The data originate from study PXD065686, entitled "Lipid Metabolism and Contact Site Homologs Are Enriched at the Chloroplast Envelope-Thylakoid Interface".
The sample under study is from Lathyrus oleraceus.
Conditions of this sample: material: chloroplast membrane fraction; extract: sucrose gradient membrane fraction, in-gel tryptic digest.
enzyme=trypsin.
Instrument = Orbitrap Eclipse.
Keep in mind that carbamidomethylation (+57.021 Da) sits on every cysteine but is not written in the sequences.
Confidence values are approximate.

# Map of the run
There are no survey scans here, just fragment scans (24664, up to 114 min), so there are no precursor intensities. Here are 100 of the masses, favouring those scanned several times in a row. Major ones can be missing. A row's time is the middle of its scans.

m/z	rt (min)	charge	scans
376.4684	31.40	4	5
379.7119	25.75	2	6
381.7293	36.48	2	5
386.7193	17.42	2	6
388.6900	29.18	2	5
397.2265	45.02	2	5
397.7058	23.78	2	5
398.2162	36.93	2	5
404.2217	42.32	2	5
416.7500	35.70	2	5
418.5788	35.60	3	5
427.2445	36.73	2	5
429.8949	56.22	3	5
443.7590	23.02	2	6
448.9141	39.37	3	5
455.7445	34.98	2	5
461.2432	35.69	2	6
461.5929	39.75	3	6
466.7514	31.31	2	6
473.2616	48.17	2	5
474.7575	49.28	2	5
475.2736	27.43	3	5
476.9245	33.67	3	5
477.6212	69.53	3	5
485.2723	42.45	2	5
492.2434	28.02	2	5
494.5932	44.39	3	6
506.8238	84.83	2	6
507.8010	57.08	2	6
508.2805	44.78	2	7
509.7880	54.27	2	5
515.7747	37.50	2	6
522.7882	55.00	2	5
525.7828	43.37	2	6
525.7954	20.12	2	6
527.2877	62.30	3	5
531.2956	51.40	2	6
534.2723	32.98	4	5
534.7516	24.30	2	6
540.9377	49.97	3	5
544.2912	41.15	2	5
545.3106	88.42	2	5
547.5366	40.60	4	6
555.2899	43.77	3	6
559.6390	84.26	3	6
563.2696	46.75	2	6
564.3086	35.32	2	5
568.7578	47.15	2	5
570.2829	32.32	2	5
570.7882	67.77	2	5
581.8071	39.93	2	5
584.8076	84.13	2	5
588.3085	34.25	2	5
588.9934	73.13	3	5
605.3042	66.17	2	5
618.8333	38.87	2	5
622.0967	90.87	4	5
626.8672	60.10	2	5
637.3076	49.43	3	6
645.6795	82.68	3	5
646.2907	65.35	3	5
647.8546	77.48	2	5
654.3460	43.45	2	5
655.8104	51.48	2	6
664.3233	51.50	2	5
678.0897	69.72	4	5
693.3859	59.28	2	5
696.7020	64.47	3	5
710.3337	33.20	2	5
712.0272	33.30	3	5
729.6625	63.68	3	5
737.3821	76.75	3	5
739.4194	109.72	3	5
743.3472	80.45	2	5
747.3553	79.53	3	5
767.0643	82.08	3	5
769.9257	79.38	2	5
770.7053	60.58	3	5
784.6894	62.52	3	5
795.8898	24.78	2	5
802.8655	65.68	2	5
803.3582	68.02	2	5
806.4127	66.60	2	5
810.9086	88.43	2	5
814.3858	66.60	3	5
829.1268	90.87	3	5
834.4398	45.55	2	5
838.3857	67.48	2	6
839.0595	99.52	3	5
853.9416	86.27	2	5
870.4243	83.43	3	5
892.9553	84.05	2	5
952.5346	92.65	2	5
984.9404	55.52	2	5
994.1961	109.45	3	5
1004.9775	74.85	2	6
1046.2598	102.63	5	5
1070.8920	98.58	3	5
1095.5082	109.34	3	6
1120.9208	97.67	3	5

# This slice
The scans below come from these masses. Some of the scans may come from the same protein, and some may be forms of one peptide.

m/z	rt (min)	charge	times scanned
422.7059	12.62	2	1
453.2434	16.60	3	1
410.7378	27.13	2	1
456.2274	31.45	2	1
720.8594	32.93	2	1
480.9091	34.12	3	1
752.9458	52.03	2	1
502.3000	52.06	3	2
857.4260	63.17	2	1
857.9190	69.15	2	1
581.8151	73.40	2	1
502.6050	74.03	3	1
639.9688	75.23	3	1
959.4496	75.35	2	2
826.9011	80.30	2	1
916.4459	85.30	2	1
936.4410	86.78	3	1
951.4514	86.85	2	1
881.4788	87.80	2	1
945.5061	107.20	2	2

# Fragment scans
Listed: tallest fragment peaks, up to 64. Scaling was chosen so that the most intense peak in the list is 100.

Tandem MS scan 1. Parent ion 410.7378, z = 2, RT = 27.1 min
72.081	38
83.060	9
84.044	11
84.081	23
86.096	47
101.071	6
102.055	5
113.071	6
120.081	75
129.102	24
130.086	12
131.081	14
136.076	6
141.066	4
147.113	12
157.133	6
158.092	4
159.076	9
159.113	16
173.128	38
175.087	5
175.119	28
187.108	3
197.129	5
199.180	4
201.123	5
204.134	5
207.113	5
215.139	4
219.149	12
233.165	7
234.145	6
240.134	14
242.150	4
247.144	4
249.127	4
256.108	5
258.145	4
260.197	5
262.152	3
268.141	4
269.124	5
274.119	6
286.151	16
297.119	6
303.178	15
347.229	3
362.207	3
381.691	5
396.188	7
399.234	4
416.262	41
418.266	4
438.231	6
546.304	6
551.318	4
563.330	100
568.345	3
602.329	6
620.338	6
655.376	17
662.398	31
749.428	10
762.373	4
Match: ASVFIQR
Conf.: 99%
Lower-ranked matches: -
Protein: 3'(2'),5'-bisphosphate nucleotidase (KIW84_015542, A0A9D5BRF8)
What each peak is:
- 563.330: y_4
- 120.081: Imm-F
- 86.096: Imm-L/I
- 416.262: y_3
- 72.081: Imm-V
- 662.398: y_5
- 175.119: y_1
- 286.151: y_2-NH3
- 159.113: internal-SV-CO
- 303.178: y_2
- 131.081: a_2
- 240.134: b_3-H2O
- 219.149: internal-VF-CO
- 84.044: Imm-Q-NH3
- 749.428: y_6
- 159.076: b_2
- 101.071: Imm-Q
- 546.304: y_4-NH3
- 247.144: internal-VF
- 399.234: y_3-NH3
- 158.092: y_1-NH3
- 242.150: internal-IQ
- 258.145: b_3
- 141.066: b_2-H2O
- 187.108: internal-SV

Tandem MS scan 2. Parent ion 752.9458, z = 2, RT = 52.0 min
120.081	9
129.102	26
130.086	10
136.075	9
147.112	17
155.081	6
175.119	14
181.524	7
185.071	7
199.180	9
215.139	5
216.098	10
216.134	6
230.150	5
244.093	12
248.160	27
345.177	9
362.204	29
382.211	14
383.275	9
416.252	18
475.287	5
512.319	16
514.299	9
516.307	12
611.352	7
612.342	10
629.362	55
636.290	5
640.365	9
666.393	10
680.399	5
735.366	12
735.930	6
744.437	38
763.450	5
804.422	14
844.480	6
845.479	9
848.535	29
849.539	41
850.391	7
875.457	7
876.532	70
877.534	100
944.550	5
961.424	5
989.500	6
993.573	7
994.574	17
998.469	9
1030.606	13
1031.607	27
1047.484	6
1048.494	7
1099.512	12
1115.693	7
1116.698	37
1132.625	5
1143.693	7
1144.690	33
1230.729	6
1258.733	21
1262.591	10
Match: IIREPGPLPGINTK
Conf.: 99%
Lower-ranked matches: -
Protein: lactoylglutathione lyase (KIW84_050742, A0A9D4WKA8)
What each peak is:
- 876.532: b_8
- 629.362: y_6
- 744.437: precursor-NH3(2+)
- 362.204: y_3
- 848.535: a_8
- 248.160: y_2
- 129.102: y_1-H2O
- 147.112: y_1
- 512.319: b_4
- 382.211: internal-PGIN
- 1030.606: b_10
- 130.086: y_1-NH3
- 666.393: b_6
- 514.299: y_5-H2O
- 383.275: b_3
- 199.180: a_2
- 345.177: y_3-NH3
- 1115.693: a_11
- 1143.693: b_11
- 611.352: y_6-H2O
- 993.573: y_10
- 763.450: b_7
- 475.287: y_4
- 230.150: y_2-H2O

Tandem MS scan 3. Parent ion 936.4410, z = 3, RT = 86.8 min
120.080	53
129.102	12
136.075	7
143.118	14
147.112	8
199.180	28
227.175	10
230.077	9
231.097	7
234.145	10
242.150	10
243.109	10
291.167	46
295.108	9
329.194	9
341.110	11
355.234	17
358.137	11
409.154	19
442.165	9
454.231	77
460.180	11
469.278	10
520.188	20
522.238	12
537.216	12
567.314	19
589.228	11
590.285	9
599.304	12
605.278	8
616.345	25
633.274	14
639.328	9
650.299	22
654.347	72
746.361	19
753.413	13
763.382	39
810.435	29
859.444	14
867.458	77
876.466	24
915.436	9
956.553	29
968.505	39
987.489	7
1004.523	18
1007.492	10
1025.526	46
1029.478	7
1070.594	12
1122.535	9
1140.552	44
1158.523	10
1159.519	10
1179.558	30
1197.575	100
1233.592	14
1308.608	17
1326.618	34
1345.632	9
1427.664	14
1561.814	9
Match: unidentified

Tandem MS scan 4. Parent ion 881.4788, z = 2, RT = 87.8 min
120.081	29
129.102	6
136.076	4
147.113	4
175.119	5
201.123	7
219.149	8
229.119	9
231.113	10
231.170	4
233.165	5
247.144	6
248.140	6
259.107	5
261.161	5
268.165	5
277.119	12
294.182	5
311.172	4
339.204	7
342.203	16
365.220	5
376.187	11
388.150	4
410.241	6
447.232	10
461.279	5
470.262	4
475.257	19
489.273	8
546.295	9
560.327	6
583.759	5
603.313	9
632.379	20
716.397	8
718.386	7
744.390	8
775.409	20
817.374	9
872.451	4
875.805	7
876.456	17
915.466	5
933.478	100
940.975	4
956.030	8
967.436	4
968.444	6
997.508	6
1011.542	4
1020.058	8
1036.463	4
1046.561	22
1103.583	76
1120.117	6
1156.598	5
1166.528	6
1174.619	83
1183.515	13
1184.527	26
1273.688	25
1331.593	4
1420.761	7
Match: IDIFVAGIGTGGTISGAGR
Conf.: 99%
Lower-ranked matches: -
Protein: Cysteine synthase (KIW84_073094, A0A9D4VMZ2)
What each peak is:
- 933.478: y_11
- 1174.619: y_14
- 1103.583: y_13
- 120.081: Imm-F
- 1273.688: y_15
- 1046.561: y_12
- 775.409: y_9
- 475.257: internal-DIFV
- 876.456: y_10
- 342.203: b_3
- 376.187: internal-DIF
- 447.232: y_5
- 229.119: b_2
- 219.149: internal-FV-CO
- 489.273: b_4
- 716.397: b_7
- 201.123: a_2
- 1420.761: y_16
- 718.386: y_8
- 247.144: internal-FV
- 461.279: a_4
- 915.466: y_11-H2O
- 233.165: internal-IF-CO
- 261.161: internal-IF
- 175.119: y_1

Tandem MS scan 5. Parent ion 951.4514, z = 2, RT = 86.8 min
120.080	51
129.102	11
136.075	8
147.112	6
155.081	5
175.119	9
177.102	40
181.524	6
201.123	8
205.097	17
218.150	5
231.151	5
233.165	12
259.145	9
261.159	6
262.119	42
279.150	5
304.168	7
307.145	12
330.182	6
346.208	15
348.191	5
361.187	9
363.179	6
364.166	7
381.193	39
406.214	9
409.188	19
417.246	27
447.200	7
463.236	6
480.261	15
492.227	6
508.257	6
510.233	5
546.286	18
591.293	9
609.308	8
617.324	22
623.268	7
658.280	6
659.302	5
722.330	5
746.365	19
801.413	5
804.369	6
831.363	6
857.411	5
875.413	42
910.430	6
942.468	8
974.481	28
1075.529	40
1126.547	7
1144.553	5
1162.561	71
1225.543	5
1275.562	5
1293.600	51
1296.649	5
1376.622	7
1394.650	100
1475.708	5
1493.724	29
Match: GFGFVTMSTVEEAEAGAAK
Conf.: 99%
Lower-ranked matches: -
Protein: RRM domain-containing protein (KIW84_053485, A0A9D4WST4)
What each peak is:
- 1394.650: y_14
- 1162.561: y_12
- 120.080: Imm-F
- 1293.600: y_13
- 262.119: b_3
- 875.413: y_9
- 177.102: a_2
- 1075.529: y_11
- 381.193: a_4
- 1493.724: y_15
- 974.481: y_10
- 417.246: y_5
- 617.324: y_7
- 409.188: b_4
- 746.365: y_8
- 546.286: y_6
- 205.097: b_2
- 480.261: a_5
- 346.208: y_4
- 129.102: y_1-H2O
- 591.293: b_6-H2O
- 609.308: b_6
- 201.123: y_2-NH3
- 304.168: internal-GFV
- 330.182: internal-FVT-H2O
- 147.112: y_1
- 508.257: b_5
- 1475.708: y_15-H2O
- 1144.553: y_12-H2O
- 722.330: b_7-H2O
- 218.150: y_2
- 348.191: internal-FVT

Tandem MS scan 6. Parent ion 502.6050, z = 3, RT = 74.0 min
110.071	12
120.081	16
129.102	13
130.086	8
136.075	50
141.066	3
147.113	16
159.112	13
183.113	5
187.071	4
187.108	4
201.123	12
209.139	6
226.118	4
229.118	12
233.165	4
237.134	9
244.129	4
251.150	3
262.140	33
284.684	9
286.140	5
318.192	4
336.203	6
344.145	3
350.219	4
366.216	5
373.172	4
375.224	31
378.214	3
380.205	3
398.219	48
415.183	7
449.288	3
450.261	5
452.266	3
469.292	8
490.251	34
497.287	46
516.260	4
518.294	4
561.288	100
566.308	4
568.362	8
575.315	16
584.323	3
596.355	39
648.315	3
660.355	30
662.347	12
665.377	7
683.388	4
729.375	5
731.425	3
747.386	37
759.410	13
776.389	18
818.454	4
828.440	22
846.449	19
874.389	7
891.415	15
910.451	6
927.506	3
Match: FLHVVYSVADLDK
Conf.: 99%
Lower-ranked matches: -
Protein: lactoylglutathione lyase (KIW84_050742, A0A9D4WKA8)
What each peak is:
- 561.288: y_5
- 136.075: Imm-Y
- 398.219: b_3
- 497.287: b_4
- 596.355: b_5
- 747.386: y_7
- 490.251: y_4
- 262.140: y_2
- 375.224: y_3
- 660.355: y_6
- 828.440: b_7-H2O
- 846.449: b_7
- 120.081: Imm-F
- 147.113: y_1
- 159.112: internal-SV-CO
- 129.102: y_1-H2O
- 110.071: Imm-H
- 229.118: internal-DL
- 201.123: internal-DL-CO
- 237.134: internal-HV
- 469.292: a_4
- 130.086: y_1-NH3
- 568.362: a_5
- 415.183: internal-ADLD
- 336.203: internal-HVV
- 910.451: y_8
- 209.139: internal-HV-CO
- 286.140: internal-VAD
- 729.375: y_7-H2O
- 233.165: a_2
- 350.219: internal-LHV
- 244.129: y_2-H2O
- 187.071: internal-AD
- 187.108: internal-SV
- 818.454: a_7
- 373.172: internal-SVAD
- 251.150: internal-LH
- 927.506: b_8-H2O
- 449.288: internal-LHVV
- 380.205: b_3-H2O
- 344.145: internal-DLD

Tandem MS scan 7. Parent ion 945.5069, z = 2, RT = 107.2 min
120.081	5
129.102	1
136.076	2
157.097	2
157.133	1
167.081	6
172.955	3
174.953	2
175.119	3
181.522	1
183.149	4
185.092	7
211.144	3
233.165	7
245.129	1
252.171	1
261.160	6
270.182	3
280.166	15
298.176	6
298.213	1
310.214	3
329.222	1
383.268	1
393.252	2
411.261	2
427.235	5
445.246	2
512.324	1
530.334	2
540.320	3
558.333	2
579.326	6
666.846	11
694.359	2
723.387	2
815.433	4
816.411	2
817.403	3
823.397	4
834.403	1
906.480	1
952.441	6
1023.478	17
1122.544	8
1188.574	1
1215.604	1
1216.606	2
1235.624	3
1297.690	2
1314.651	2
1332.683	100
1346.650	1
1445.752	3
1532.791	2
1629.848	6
Match: LFPSIPLVAEEDSAFVR
Conf.: 99%
Lower-ranked matches: -
Protein: 3'(2'),5'-bisphosphate nucleotidase (KIW84_015542, A0A9D5BRF8)
What each peak is:
- 1332.683: y_12
- 1023.478: y_9
- 280.166: internal-PSI-H2O
- 666.846: y_12(2+)
- 1122.544: y_10
- 233.165: a_2
- 185.092: internal-PS
- 952.441: y_8
- 167.081: internal-PS-H2O
- 261.160: b_2
- 579.326: y_5
- 1629.848: y_15
- 298.176: internal-PSI
- 120.081: Imm-F
- 427.235: b_4-H2O
- 815.433: y_15(2+)
- 183.149: internal-IP-CO
- 823.397: y_7
- 175.119: y_1
- 1235.624: y_11
- 211.144: internal-IP
- 310.214: internal-PLV
- 540.320: b_5-H2O
- 1445.752: y_13
- 694.359: y_6
- 1532.791: y_14
- 723.387: y_13(2+)
- 157.097: internal-PS-CO
- 411.261: internal-SIPL
- 530.334: a_5
- 558.333: b_5
- 445.246: b_4
- 245.129: internal-FP

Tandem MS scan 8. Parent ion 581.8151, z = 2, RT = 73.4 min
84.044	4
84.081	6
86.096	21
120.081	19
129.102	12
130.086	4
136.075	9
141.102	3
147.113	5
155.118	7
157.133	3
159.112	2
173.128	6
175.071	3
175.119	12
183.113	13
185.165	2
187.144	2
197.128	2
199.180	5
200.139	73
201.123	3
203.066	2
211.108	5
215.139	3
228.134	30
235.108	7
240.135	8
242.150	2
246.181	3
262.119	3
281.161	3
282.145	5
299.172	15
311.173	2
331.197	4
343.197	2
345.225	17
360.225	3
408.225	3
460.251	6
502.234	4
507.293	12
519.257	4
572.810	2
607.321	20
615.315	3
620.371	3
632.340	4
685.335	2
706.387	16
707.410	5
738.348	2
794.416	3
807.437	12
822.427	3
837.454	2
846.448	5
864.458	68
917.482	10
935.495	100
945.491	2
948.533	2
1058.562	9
Match: NLAGTVFDAVR
Conf.: 99%
Lower-ranked matches: -
Protein: 3'(2'),5'-bisphosphate nucleotidase (KIW84_015542, A0A9D5BRF8)
What each peak is:
- 935.495: y_9
- 200.139: a_2
- 864.458: y_8
- 228.134: b_2
- 86.096: Imm-L/I
- 607.321: y_5
- 120.081: Imm-F
- 345.225: y_3
- 706.387: y_6
- 299.172: b_3
- 183.113: internal-TV-H2O
- 175.119: y_1
- 807.437: y_7
- 917.482: y_9-H2O
- 460.251: y_4
- 173.128: internal-TV-CO
- 282.145: b_3-NH3
- 211.108: b_2-NH3
- 846.448: y_8-H2O
- 201.123: internal-TV
- 281.161: b_3-H2O
- 572.810: precursor-H2O(2+)
- 242.150: internal-LAG
- 343.197: internal-LAGT

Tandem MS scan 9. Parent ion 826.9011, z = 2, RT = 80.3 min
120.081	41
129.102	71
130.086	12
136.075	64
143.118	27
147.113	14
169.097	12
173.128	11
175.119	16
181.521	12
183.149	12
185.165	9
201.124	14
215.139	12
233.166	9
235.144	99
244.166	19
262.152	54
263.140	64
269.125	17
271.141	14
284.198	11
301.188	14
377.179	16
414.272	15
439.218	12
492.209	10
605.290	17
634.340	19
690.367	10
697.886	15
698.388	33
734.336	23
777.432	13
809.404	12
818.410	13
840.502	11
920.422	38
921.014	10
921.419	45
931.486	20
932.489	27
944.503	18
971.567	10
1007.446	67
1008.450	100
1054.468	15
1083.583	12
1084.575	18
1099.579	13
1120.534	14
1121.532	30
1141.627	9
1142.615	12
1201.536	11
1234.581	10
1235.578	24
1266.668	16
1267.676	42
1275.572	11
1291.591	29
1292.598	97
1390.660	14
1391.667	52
Match: VYVGNLSWELDDSR
Conf.: 99%
Lower-ranked matches: -
Protein: RRM domain-containing protein (KIW84_053485, A0A9D4WST4)
What each peak is:
- 235.144: a_2
- 1007.446: y_8
- 263.140: b_2
- 136.075: Imm-Y
- 262.152: y_2
- 1391.667: b_12
- 921.419: y_7+i
- 920.422: y_7
- 1291.591: y_11
- 734.336: y_6
- 605.290: y_5
- 377.179: y_3
- 175.119: y_1
- 271.141: internal-VGN
- 1390.660: y_12
- 1120.534: y_9
- 492.209: y_4
- 1234.581: y_10

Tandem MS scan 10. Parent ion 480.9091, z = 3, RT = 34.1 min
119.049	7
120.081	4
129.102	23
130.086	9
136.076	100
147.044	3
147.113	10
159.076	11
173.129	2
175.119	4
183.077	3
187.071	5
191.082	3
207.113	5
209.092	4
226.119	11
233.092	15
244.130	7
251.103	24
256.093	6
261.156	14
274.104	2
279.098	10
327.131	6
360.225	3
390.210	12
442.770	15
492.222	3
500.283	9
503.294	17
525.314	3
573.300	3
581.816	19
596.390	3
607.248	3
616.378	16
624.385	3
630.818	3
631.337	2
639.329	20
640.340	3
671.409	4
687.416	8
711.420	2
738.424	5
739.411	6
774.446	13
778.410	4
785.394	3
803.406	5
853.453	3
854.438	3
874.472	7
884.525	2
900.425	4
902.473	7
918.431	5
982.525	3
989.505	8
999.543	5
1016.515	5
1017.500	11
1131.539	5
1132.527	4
Match: YDYN[+0.9840]GRPLTVNK
Conf.: 99%
Lower-ranked matches: -
Protein: RRM domain-containing protein (KIW84_053485, A0A9D4WST4)
What each peak is:
- 136.076: Imm-Y
- 251.103: a_2
- 129.102: y_1-H2O
- 639.329: y_11(2+)
- 581.816: y_10(2+)
- 442.770: y_8(2+)
- 261.156: y_2
- 279.098: b_2
- 147.113: y_1
- 130.086: y_1-NH3
- 500.283: y_9(2+)
- 244.130: y_2-NH3
- 671.409: y_6
- 492.222: internal-YN[+0.9840]GR
- 630.818: y_11-NH3(2+)
- 360.225: y_3
- 573.300: y_10-NH3(2+)
- 982.525: y_9-NH3
- 884.525: y_8

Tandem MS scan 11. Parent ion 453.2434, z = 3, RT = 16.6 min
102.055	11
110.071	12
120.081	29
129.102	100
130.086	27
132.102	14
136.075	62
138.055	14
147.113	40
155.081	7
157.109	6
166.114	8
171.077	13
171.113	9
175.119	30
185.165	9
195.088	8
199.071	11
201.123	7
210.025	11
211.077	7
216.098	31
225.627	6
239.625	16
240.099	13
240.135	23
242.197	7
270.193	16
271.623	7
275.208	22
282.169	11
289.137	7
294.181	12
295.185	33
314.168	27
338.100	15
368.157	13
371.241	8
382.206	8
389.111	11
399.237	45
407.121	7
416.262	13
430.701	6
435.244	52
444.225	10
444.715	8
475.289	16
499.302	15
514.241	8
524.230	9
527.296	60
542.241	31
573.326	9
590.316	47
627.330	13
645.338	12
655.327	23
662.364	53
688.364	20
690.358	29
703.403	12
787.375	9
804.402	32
Match: IGHSM[+15.9949]ILDAEKK
Conf.: 99%
Lower-ranked matches: -
Protein: Cysteine synthase (KIW84_073094, A0A9D4VMZ2)
What each peak is:
- 129.102: y_1-H2O
- 590.316: y_5
- 147.113: y_1
- 542.241: b_5
- 130.086: y_1-NH3
- 655.327: b_6
- 275.208: y_2
- 475.289: y_4
- 627.330: a_6
- 110.071: Imm-H
- 703.403: y_6
- 102.055: Imm-E
- 171.113: b_2
- 524.230: b_5-H2O
- 271.623: b_5(2+)

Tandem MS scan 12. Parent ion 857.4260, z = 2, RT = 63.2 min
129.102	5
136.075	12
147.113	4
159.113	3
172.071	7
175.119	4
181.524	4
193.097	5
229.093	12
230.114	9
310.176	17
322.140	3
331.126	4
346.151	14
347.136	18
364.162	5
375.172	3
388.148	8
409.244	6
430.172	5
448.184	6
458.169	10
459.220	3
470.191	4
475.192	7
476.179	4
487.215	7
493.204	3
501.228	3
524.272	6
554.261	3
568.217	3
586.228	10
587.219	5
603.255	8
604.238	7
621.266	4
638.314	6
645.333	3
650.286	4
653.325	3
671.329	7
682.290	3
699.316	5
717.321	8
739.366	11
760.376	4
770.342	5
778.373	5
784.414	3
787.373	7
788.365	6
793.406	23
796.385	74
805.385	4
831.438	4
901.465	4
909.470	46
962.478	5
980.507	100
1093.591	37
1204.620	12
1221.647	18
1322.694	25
Match: GNGYTQIAIGTNDVYK
Conf.: 99%
Lower-ranked matches: -
Protein: lactoylglutathione lyase (KIW84_050742, A0A9D4WKA8)
What each peak is:
- 980.507: y_9
- 796.385: y_7
- 909.470: y_8
- 1093.591: y_10
- 1322.694: y_12
- 1221.647: y_11
- 310.176: y_2
- 1204.620: y_11-NH3
- 229.093: b_3
- 136.075: Imm-Y
- 739.366: y_6
- 230.114: internal-TQ
- 388.148: internal-GTND
- 603.255: b_6-H2O
- 717.321: b_7-NH3
- 475.192: b_5-H2O
- 172.071: b_2
- 604.238: b_6-NH3
- 787.373: b_8-H2O
- 409.244: y_3
- 638.314: y_5
- 524.272: y_4
- 788.365: b_8-NH3
- 129.102: y_1-H2O
- 778.373: y_7-H2O
- 621.266: b_6
- 147.113: y_1
- 476.179: b_5-NH3
- 805.385: b_8
- 331.126: internal-TND
- 322.140: internal-GYT
- 493.204: b_5

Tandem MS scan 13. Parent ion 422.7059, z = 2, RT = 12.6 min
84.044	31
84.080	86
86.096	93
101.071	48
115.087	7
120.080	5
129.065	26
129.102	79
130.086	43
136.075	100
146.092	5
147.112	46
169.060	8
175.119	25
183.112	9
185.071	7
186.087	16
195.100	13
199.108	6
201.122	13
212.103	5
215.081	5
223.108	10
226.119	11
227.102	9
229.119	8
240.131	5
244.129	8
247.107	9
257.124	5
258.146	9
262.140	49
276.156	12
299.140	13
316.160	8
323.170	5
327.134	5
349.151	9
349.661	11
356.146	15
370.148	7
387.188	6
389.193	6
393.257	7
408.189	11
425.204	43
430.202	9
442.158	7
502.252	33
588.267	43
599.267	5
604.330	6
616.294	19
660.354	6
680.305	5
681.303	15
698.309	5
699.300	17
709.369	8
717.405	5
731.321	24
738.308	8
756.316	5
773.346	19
Match: IDNPEEK
Conf.: 99%
Lower-ranked matches: -
Protein: lactoylglutathione lyase (KIW84_050742, A0A9D4WKA8)
What each peak is:
- 86.096: Imm-L/I
- 84.080: Imm-K-NH3
- 129.102: y_1-H2O
- 147.112: y_1
- 130.086: y_1-NH3
- 502.252: y_4
- 84.044: Imm-E-H2O
- 731.321: y_6
- 616.294: y_5
- 356.146: internal-PEE
- 201.122: a_2
- 276.156: y_2
- 258.146: y_2-H2O
- 229.119: b_2
- 387.188: y_3-H2O
- 599.267: y_5-NH3

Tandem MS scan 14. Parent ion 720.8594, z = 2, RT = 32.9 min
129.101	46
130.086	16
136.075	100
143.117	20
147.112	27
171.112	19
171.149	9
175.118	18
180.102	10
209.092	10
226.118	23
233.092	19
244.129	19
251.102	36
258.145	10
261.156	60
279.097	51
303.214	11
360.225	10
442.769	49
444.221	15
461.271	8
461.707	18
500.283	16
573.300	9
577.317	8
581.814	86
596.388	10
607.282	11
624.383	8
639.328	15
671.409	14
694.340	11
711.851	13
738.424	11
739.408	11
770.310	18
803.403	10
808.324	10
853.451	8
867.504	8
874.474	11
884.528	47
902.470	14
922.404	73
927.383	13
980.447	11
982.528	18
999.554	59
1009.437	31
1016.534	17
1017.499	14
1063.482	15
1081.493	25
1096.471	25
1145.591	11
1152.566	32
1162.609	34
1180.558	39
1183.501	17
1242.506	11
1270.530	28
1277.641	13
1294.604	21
Same neutral mass as scan 10, at another charge. Recurring here: that scan's y_2, y_3, y_6, y_8, y_8(2+), y_9(2+), y_10(2+) and y_11(2+).
Match: YDYN[+0.9840]GRPLTVNK
Conf.: 99%
Lower-ranked matches: -
Protein: RRM domain-containing protein (KIW84_053485, A0A9D4WST4)
What each peak is:
- 136.075: Imm-Y
- 581.814: y_10(2+)
- 261.156: y_2
- 999.554: y_9
- 279.097: b_2
- 442.769: y_8(2+)
- 884.528: y_8
- 129.101: y_1-H2O
- 1180.558: b_10
- 251.102: a_2
- 1152.566: a_10
- 147.112: y_1
- 1081.493: b_9
- 1294.604: b_11
- 244.129: y_2-NH3
- 770.310: b_6
- 982.528: y_9-NH3
- 130.086: y_1-NH3
- 500.283: y_9(2+)
- 1063.482: b_9-H2O
- 639.328: y_11(2+)
- 671.409: y_6
- 711.851: precursor-H2O(2+)
- 1277.641: y_11
- 980.447: b_8
- 1145.591: y_10-NH3
- 360.225: y_3
- 573.300: y_10-NH3(2+)
- 867.504: y_8-NH3
- 461.271: y_4

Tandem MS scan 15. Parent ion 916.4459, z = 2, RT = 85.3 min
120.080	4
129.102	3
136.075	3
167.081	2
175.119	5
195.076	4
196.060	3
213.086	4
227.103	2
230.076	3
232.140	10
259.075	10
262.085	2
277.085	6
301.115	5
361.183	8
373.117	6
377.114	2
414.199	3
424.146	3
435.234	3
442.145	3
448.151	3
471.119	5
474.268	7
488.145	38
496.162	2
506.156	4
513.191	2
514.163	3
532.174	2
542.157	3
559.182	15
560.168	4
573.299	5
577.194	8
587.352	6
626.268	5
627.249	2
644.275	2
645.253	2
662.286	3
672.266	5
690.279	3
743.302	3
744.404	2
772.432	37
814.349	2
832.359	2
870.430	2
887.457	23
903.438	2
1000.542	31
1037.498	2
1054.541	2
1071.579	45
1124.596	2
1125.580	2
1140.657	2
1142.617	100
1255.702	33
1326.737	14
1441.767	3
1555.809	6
Match: EM[+15.9949]NDAIAALDGQILEGR
Conf.: 99%
Lower-ranked matches: -
Protein: RRM domain-containing protein (KIW84_053485, A0A9D4WST4)
What each peak is:
- 1142.617: y_11
- 1071.579: y_10
- 488.145: b_4-H2O
- 772.432: y_7
- 1255.702: y_12
- 1000.542: y_9
- 887.457: y_8
- 559.182: b_5-H2O
- 1326.737: y_13
- 259.075: b_2-H2O
- 232.140: y_2
- 577.194: b_5
- 361.183: y_3
- 474.268: y_4
- 587.352: y_5
- 277.085: b_2
- 373.117: b_3-H2O
- 1555.809: y_15
- 301.115: internal-NDA
- 672.266: b_6-H2O
- 175.119: y_1
- 560.168: b_5-NH3
- 506.156: b_4
- 213.086: b_2-CH4SO
- 690.279: b_6
- 1441.767: y_14
- 662.286: a_6
- 743.302: b_7-H2O
- 448.151: internal-M[+15.9949]NDA
- 414.199: internal-NDAI
- 230.076: internal-ND
- 377.114: internal-M[+15.9949]ND
- 262.085: internal-M[+15.9949]N
- 870.430: y_8-NH3
- 1124.596: y_11-H2O
- 832.359: b_8
- 513.191: b_5-CH4SO

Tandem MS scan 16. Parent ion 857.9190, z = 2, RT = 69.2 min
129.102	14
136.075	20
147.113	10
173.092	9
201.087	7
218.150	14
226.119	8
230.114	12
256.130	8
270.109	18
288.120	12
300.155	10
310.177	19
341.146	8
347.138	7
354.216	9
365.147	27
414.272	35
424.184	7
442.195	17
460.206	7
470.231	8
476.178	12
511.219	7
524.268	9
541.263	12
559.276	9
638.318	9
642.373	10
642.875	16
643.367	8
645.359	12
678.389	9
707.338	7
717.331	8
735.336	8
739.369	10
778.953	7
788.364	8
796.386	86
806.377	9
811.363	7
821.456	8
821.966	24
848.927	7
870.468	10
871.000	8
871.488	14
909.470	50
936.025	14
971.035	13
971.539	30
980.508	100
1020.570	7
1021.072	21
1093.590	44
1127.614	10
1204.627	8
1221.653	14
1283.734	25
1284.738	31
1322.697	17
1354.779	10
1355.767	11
Against scan 12, this peptide measures about 0.99 Da heavier. Recurring here: scan 12's y_5, y_6, y_7, y_8, y_9, y_10, y_11 and y_12. Moved by the same mass: that scan's b_8 to 806.377.
Match: GN[+0.9840]GYTQIAIGTNDVYK
Conf.: 95%
Lower-ranked matches: -
Protein: lactoylglutathione lyase (KIW84_050742, A0A9D4WKA8)
What each peak is:
- 980.508: y_9
- 796.386: y_7
- 909.470: y_8
- 1093.590: y_10
- 136.075: Imm-Y
- 310.177: y_2
- 1322.697: y_12
- 1221.653: y_11
- 129.102: y_1-H2O
- 230.114: internal-TQ
- 476.178: b_5-H2O
- 147.113: y_1
- 739.369: y_6
- 806.377: b_8
- 638.318: y_5
- 524.268: y_4
- 1204.627: y_11-NH3
- 788.364: b_8-H2O
- 735.336: b_7
- 717.331: b_7-H2O
- 707.338: a_7

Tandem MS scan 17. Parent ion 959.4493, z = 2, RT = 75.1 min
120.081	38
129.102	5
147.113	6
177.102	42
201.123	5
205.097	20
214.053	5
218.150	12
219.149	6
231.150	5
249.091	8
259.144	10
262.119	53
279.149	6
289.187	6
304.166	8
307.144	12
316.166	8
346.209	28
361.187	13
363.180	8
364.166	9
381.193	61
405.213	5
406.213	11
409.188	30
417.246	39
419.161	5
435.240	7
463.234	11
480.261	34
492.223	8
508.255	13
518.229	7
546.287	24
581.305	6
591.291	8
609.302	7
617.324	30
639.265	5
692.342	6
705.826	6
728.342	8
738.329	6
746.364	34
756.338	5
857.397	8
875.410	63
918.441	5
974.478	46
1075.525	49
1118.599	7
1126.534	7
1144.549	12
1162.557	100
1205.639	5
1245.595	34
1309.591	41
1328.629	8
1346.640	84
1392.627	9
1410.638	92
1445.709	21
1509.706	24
Compared with scan 5, the neutral mass is about 16.00 Da heavier. Recurring here: that scan's y_5, y_6, y_7, y_8, y_9, y_10, y_11 and y_12. Moved by the same mass: scan 5's y_13 to 1309.591, y_14 to 1410.638, y_15 to 1509.706.
Match: GFGFVTM[+15.9949]STVEEAEAGAAK
Conf.: 99%
Lower-ranked matches: -
Protein: RRM domain-containing protein (KIW84_053485, A0A9D4WST4)
What each peak is:
- 1162.557: y_12
- 1410.638: y_14
- 1346.640: y_14-CH4SO
- 875.410: y_9
- 381.193: a_4
- 262.119: b_3
- 1075.525: y_11
- 974.478: y_10
- 177.102: a_2
- 1309.591: y_13
- 417.246: y_5
- 120.081: Imm-F
- 480.261: a_5
- 746.364: y_8
- 1245.595: y_13-CH4SO
- 409.188: b_4
- 617.324: y_7
- 346.209: y_4
- 1509.706: y_15
- 546.287: y_6
- 1445.709: y_15-CH4SO
- 205.097: b_2
- 508.255: b_5
- 218.150: y_2
- 1144.549: y_12-H2O
- 1392.627: y_14-H2O
- 857.397: y_17(2+)
- 591.291: b_6-H2O
- 304.166: internal-GFV
- 249.091: internal-TM[+15.9949]
- 728.342: a_7
- 609.302: b_6
- 581.305: a_6
- 289.187: y_3
- 705.826: y_14(2+)
- 147.113: y_1
- 692.342: b_7-CH4SO
- 738.329: b_7-H2O
- 201.123: y_2-NH3
- 756.338: b_7
- 129.102: y_1-H2O
- 405.213: internal-GFVT

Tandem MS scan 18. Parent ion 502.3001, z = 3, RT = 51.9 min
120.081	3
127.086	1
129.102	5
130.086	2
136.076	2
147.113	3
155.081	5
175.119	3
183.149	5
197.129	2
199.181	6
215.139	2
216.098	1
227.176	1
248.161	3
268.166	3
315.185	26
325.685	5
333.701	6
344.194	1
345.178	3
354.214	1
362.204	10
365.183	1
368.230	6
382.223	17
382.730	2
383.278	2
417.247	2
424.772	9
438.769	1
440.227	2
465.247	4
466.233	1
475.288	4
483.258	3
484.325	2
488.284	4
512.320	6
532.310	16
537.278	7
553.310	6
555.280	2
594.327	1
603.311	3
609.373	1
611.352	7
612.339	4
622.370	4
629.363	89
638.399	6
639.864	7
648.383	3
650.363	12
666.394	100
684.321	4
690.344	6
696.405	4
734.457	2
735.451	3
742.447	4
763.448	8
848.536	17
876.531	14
The same neutral mass as scan 2, at another charge and at about the same time. Recurring here: that scan's b_6, b_7, b_8, y_1, y_2, y_3, y_4 and y_6.
Match: IIREPGPLPGINTK
Conf.: 99%
Lower-ranked matches: -
Protein: lactoylglutathione lyase (KIW84_050742, A0A9D4WKA8)
What each peak is:
- 666.394: b_6
- 629.363: y_6
- 315.185: y_6(2+)
- 848.536: a_8
- 382.223: b_7(2+)
- 532.310: y_5
- 876.531: b_8
- 362.204: y_3
- 763.448: b_7
- 611.352: y_6-H2O
- 639.864: y_12(2+)
- 199.181: a_2
- 333.701: b_6(2+)
- 512.320: b_4
- 638.399: a_6
- 129.102: y_1-H2O
- 155.081: internal-PG
- 488.284: y_10-H2O(2+)
- 696.405: y_13(2+)
- 612.339: y_6-NH3
- 475.288: y_4
- 742.447: y_7
- 268.166: internal-GPL
- 147.113: y_1
- 735.451: a_7
- 483.258: internal-PGINT
- 345.178: y_3-NH3
- 248.161: y_2
- 648.383: b_6-H2O
- 383.278: b_3
- 440.227: internal-REPG
- 130.086: y_1-NH3
- 484.325: a_4
- 609.373: b_5
- 344.194: y_3-H2O
- 438.769: b_8(2+)
- 127.086: internal-PG-CO
- 227.176: b_2
- 216.098: internal-NT

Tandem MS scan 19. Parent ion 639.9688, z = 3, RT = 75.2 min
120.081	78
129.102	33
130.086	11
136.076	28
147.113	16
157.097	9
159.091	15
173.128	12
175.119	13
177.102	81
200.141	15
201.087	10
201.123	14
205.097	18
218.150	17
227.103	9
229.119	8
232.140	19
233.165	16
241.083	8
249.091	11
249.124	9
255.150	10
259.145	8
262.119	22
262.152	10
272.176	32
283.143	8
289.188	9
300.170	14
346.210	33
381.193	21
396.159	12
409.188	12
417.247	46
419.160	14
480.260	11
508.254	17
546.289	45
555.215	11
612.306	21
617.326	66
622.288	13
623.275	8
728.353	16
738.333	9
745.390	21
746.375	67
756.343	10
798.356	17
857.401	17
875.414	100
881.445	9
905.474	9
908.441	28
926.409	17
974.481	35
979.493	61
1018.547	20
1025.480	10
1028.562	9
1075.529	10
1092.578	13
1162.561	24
Same neutral mass as scan 17, in a different charge state and at about the same time. Shared peaks include that scan's y_6, y_7, y_8, y_9, y_10, y_11, y_12 and y_17(2+).
Match: GFGFVTM[+15.9949]STVEEAEAGAAK
Conf.: 99%
Lower-ranked matches: -
Protein: RRM domain-containing protein (KIW84_053485, A0A9D4WST4)
What each peak is:
- 875.414: y_9
- 177.102: a_2
- 120.081: Imm-F
- 746.375: y_8
- 617.326: y_7
- 979.493: b_10-CH4SO
- 417.247: y_5
- 546.289: y_6
- 974.481: y_10
- 346.210: y_4
- 129.102: y_1-H2O
- 1162.561: y_12
- 262.119: b_3
- 381.193: a_4
- 205.097: b_2
- 218.150: y_2
- 857.401: y_17(2+)
- 926.409: b_9-H2O
- 508.254: b_5
- 147.113: y_1
- 728.353: y_8-H2O
- 200.141: y_2-H2O
- 201.123: y_2-NH3
- 409.188: b_4
- 480.260: a_5
- 249.091: internal-TM[+15.9949]
- 130.086: y_1-NH3
- 1075.529: y_11
- 756.343: b_7
- 1025.480: b_10-H2O
- 201.087: internal-EA
- 289.188: y_3
- 738.333: b_7-H2O
- 229.119: internal-VE

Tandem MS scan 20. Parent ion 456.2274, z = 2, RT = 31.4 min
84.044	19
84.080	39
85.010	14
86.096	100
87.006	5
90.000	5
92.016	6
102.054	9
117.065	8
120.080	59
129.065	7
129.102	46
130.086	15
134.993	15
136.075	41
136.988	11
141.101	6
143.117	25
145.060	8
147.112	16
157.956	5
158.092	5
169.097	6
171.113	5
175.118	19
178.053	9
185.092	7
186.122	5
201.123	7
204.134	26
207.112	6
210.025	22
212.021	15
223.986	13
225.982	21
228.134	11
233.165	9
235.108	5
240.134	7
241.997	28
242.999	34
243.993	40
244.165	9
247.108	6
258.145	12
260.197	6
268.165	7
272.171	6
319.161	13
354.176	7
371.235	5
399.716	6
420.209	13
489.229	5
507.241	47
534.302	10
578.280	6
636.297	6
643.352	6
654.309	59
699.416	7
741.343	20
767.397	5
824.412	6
Match: SGLFSTDGK
Conf.: 99%
Lower-ranked matches: -
Protein: 3'(2'),5'-bisphosphate nucleotidase (KIW84_015542, A0A9D5BRF8)
What each peak is:
- 86.096: Imm-L/I
- 654.309: y_6
- 120.080: Imm-F
- 507.241: y_5
- 129.102: y_1-H2O
- 84.080: Imm-K-NH3
- 204.134: y_2
- 147.112: y_1
- 130.086: y_1-NH3
- 319.161: y_3
- 420.209: y_4
- 258.145: b_3
- 145.060: b_2
- 117.065: a_2
- 240.134: b_3-H2O
- 824.412: y_8
- 636.297: y_6-H2O
- 489.229: y_5-H2O
- 767.397: y_7
- 186.122: y_2-H2O

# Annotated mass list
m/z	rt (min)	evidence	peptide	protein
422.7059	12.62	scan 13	IDNPEEK	lactoylglutathione lyase (A0A9D4WKA8)
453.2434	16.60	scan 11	IGHSM[+15.9949]ILDAEKK	Cysteine synthase (A0A9D4VMZ2)
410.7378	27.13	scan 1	ASVFIQR	3'(2'),5'-bisphosphate nucleotidase (A0A9D5BRF8)
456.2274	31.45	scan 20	SGLFSTDGK	3'(2'),5'-bisphosphate nucleotidase (A0A9D5BRF8)
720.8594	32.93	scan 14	YDYN[+0.9840]GRPLTVNK	RRM domain-containing protein (A0A9D4WST4)
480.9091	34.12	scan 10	YDYN[+0.9840]GRPLTVNK	RRM domain-containing protein (A0A9D4WST4)
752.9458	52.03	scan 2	IIREPGPLPGINTK	lactoylglutathione lyase (A0A9D4WKA8)
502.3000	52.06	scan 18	IIREPGPLPGINTK	lactoylglutathione lyase (A0A9D4WKA8)
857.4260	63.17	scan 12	GNGYTQIAIGTNDVYK	lactoylglutathione lyase (A0A9D4WKA8)
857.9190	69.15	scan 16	GN[+0.9840]GYTQIAIGTNDVYK	lactoylglutathione lyase (A0A9D4WKA8)
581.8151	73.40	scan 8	NLAGTVFDAVR	3'(2'),5'-bisphosphate nucleotidase (A0A9D5BRF8)
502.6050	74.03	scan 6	FLHVVYSVADLDK	lactoylglutathione lyase (A0A9D4WKA8)
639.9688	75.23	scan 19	GFGFVTM[+15.9949]STVEEAEAGAAK	RRM domain-containing protein (A0A9D4WST4)
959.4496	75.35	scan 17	GFGFVTM[+15.9949]STVEEAEAGAAK	RRM domain-containing protein (A0A9D4WST4)
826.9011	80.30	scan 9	VYVGNLSWELDDSR	RRM domain-containing protein (A0A9D4WST4)
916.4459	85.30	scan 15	EM[+15.9949]NDAIAALDGQILEGR	RRM domain-containing protein (A0A9D4WST4)
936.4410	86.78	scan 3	unknown	-
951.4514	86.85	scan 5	GFGFVTMSTVEEAEAGAAK	RRM domain-containing protein (A0A9D4WST4)
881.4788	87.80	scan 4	IDIFVAGIGTGGTISGAGR	Cysteine synthase (A0A9D4VMZ2)
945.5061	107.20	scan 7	LFPSIPLVAEEDSAFVR	3'(2'),5'-bisphosphate nucleotidase (A0A9D5BRF8)

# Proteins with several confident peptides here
- Scans 1, 7, 8 and 20: 4 peptides of 3'(2'),5'-bisphosphate nucleotidase (KIW84_015542, A0A9D5BRF8). These scans cover residues 72-80, 108-124, 127-137 and 332-338 of its 411 residues.
- Scans 2, 6, 12, 13, 16 and 18: 4 peptides of lactoylglutathione lyase (KIW84_050742, A0A9D4WKA8). These scans cover residues 93-105, 252-258, 289-304 and 316-329 of its 354 residues.
- Scans 4 and 11: 2 peptides of Cysteine synthase (KIW84_073094, A0A9D4VMZ2). These scans cover residues 112-123 and 236-254 of its 385 residues.
- Scans 5, 9, 10, 14, 15, 17 and 19: 4 peptides of RRM domain-containing protein (KIW84_053485, A0A9D4WST4). These scans cover residues 181-199, 203-214, 238-251 and 289-305 of its 321 residues.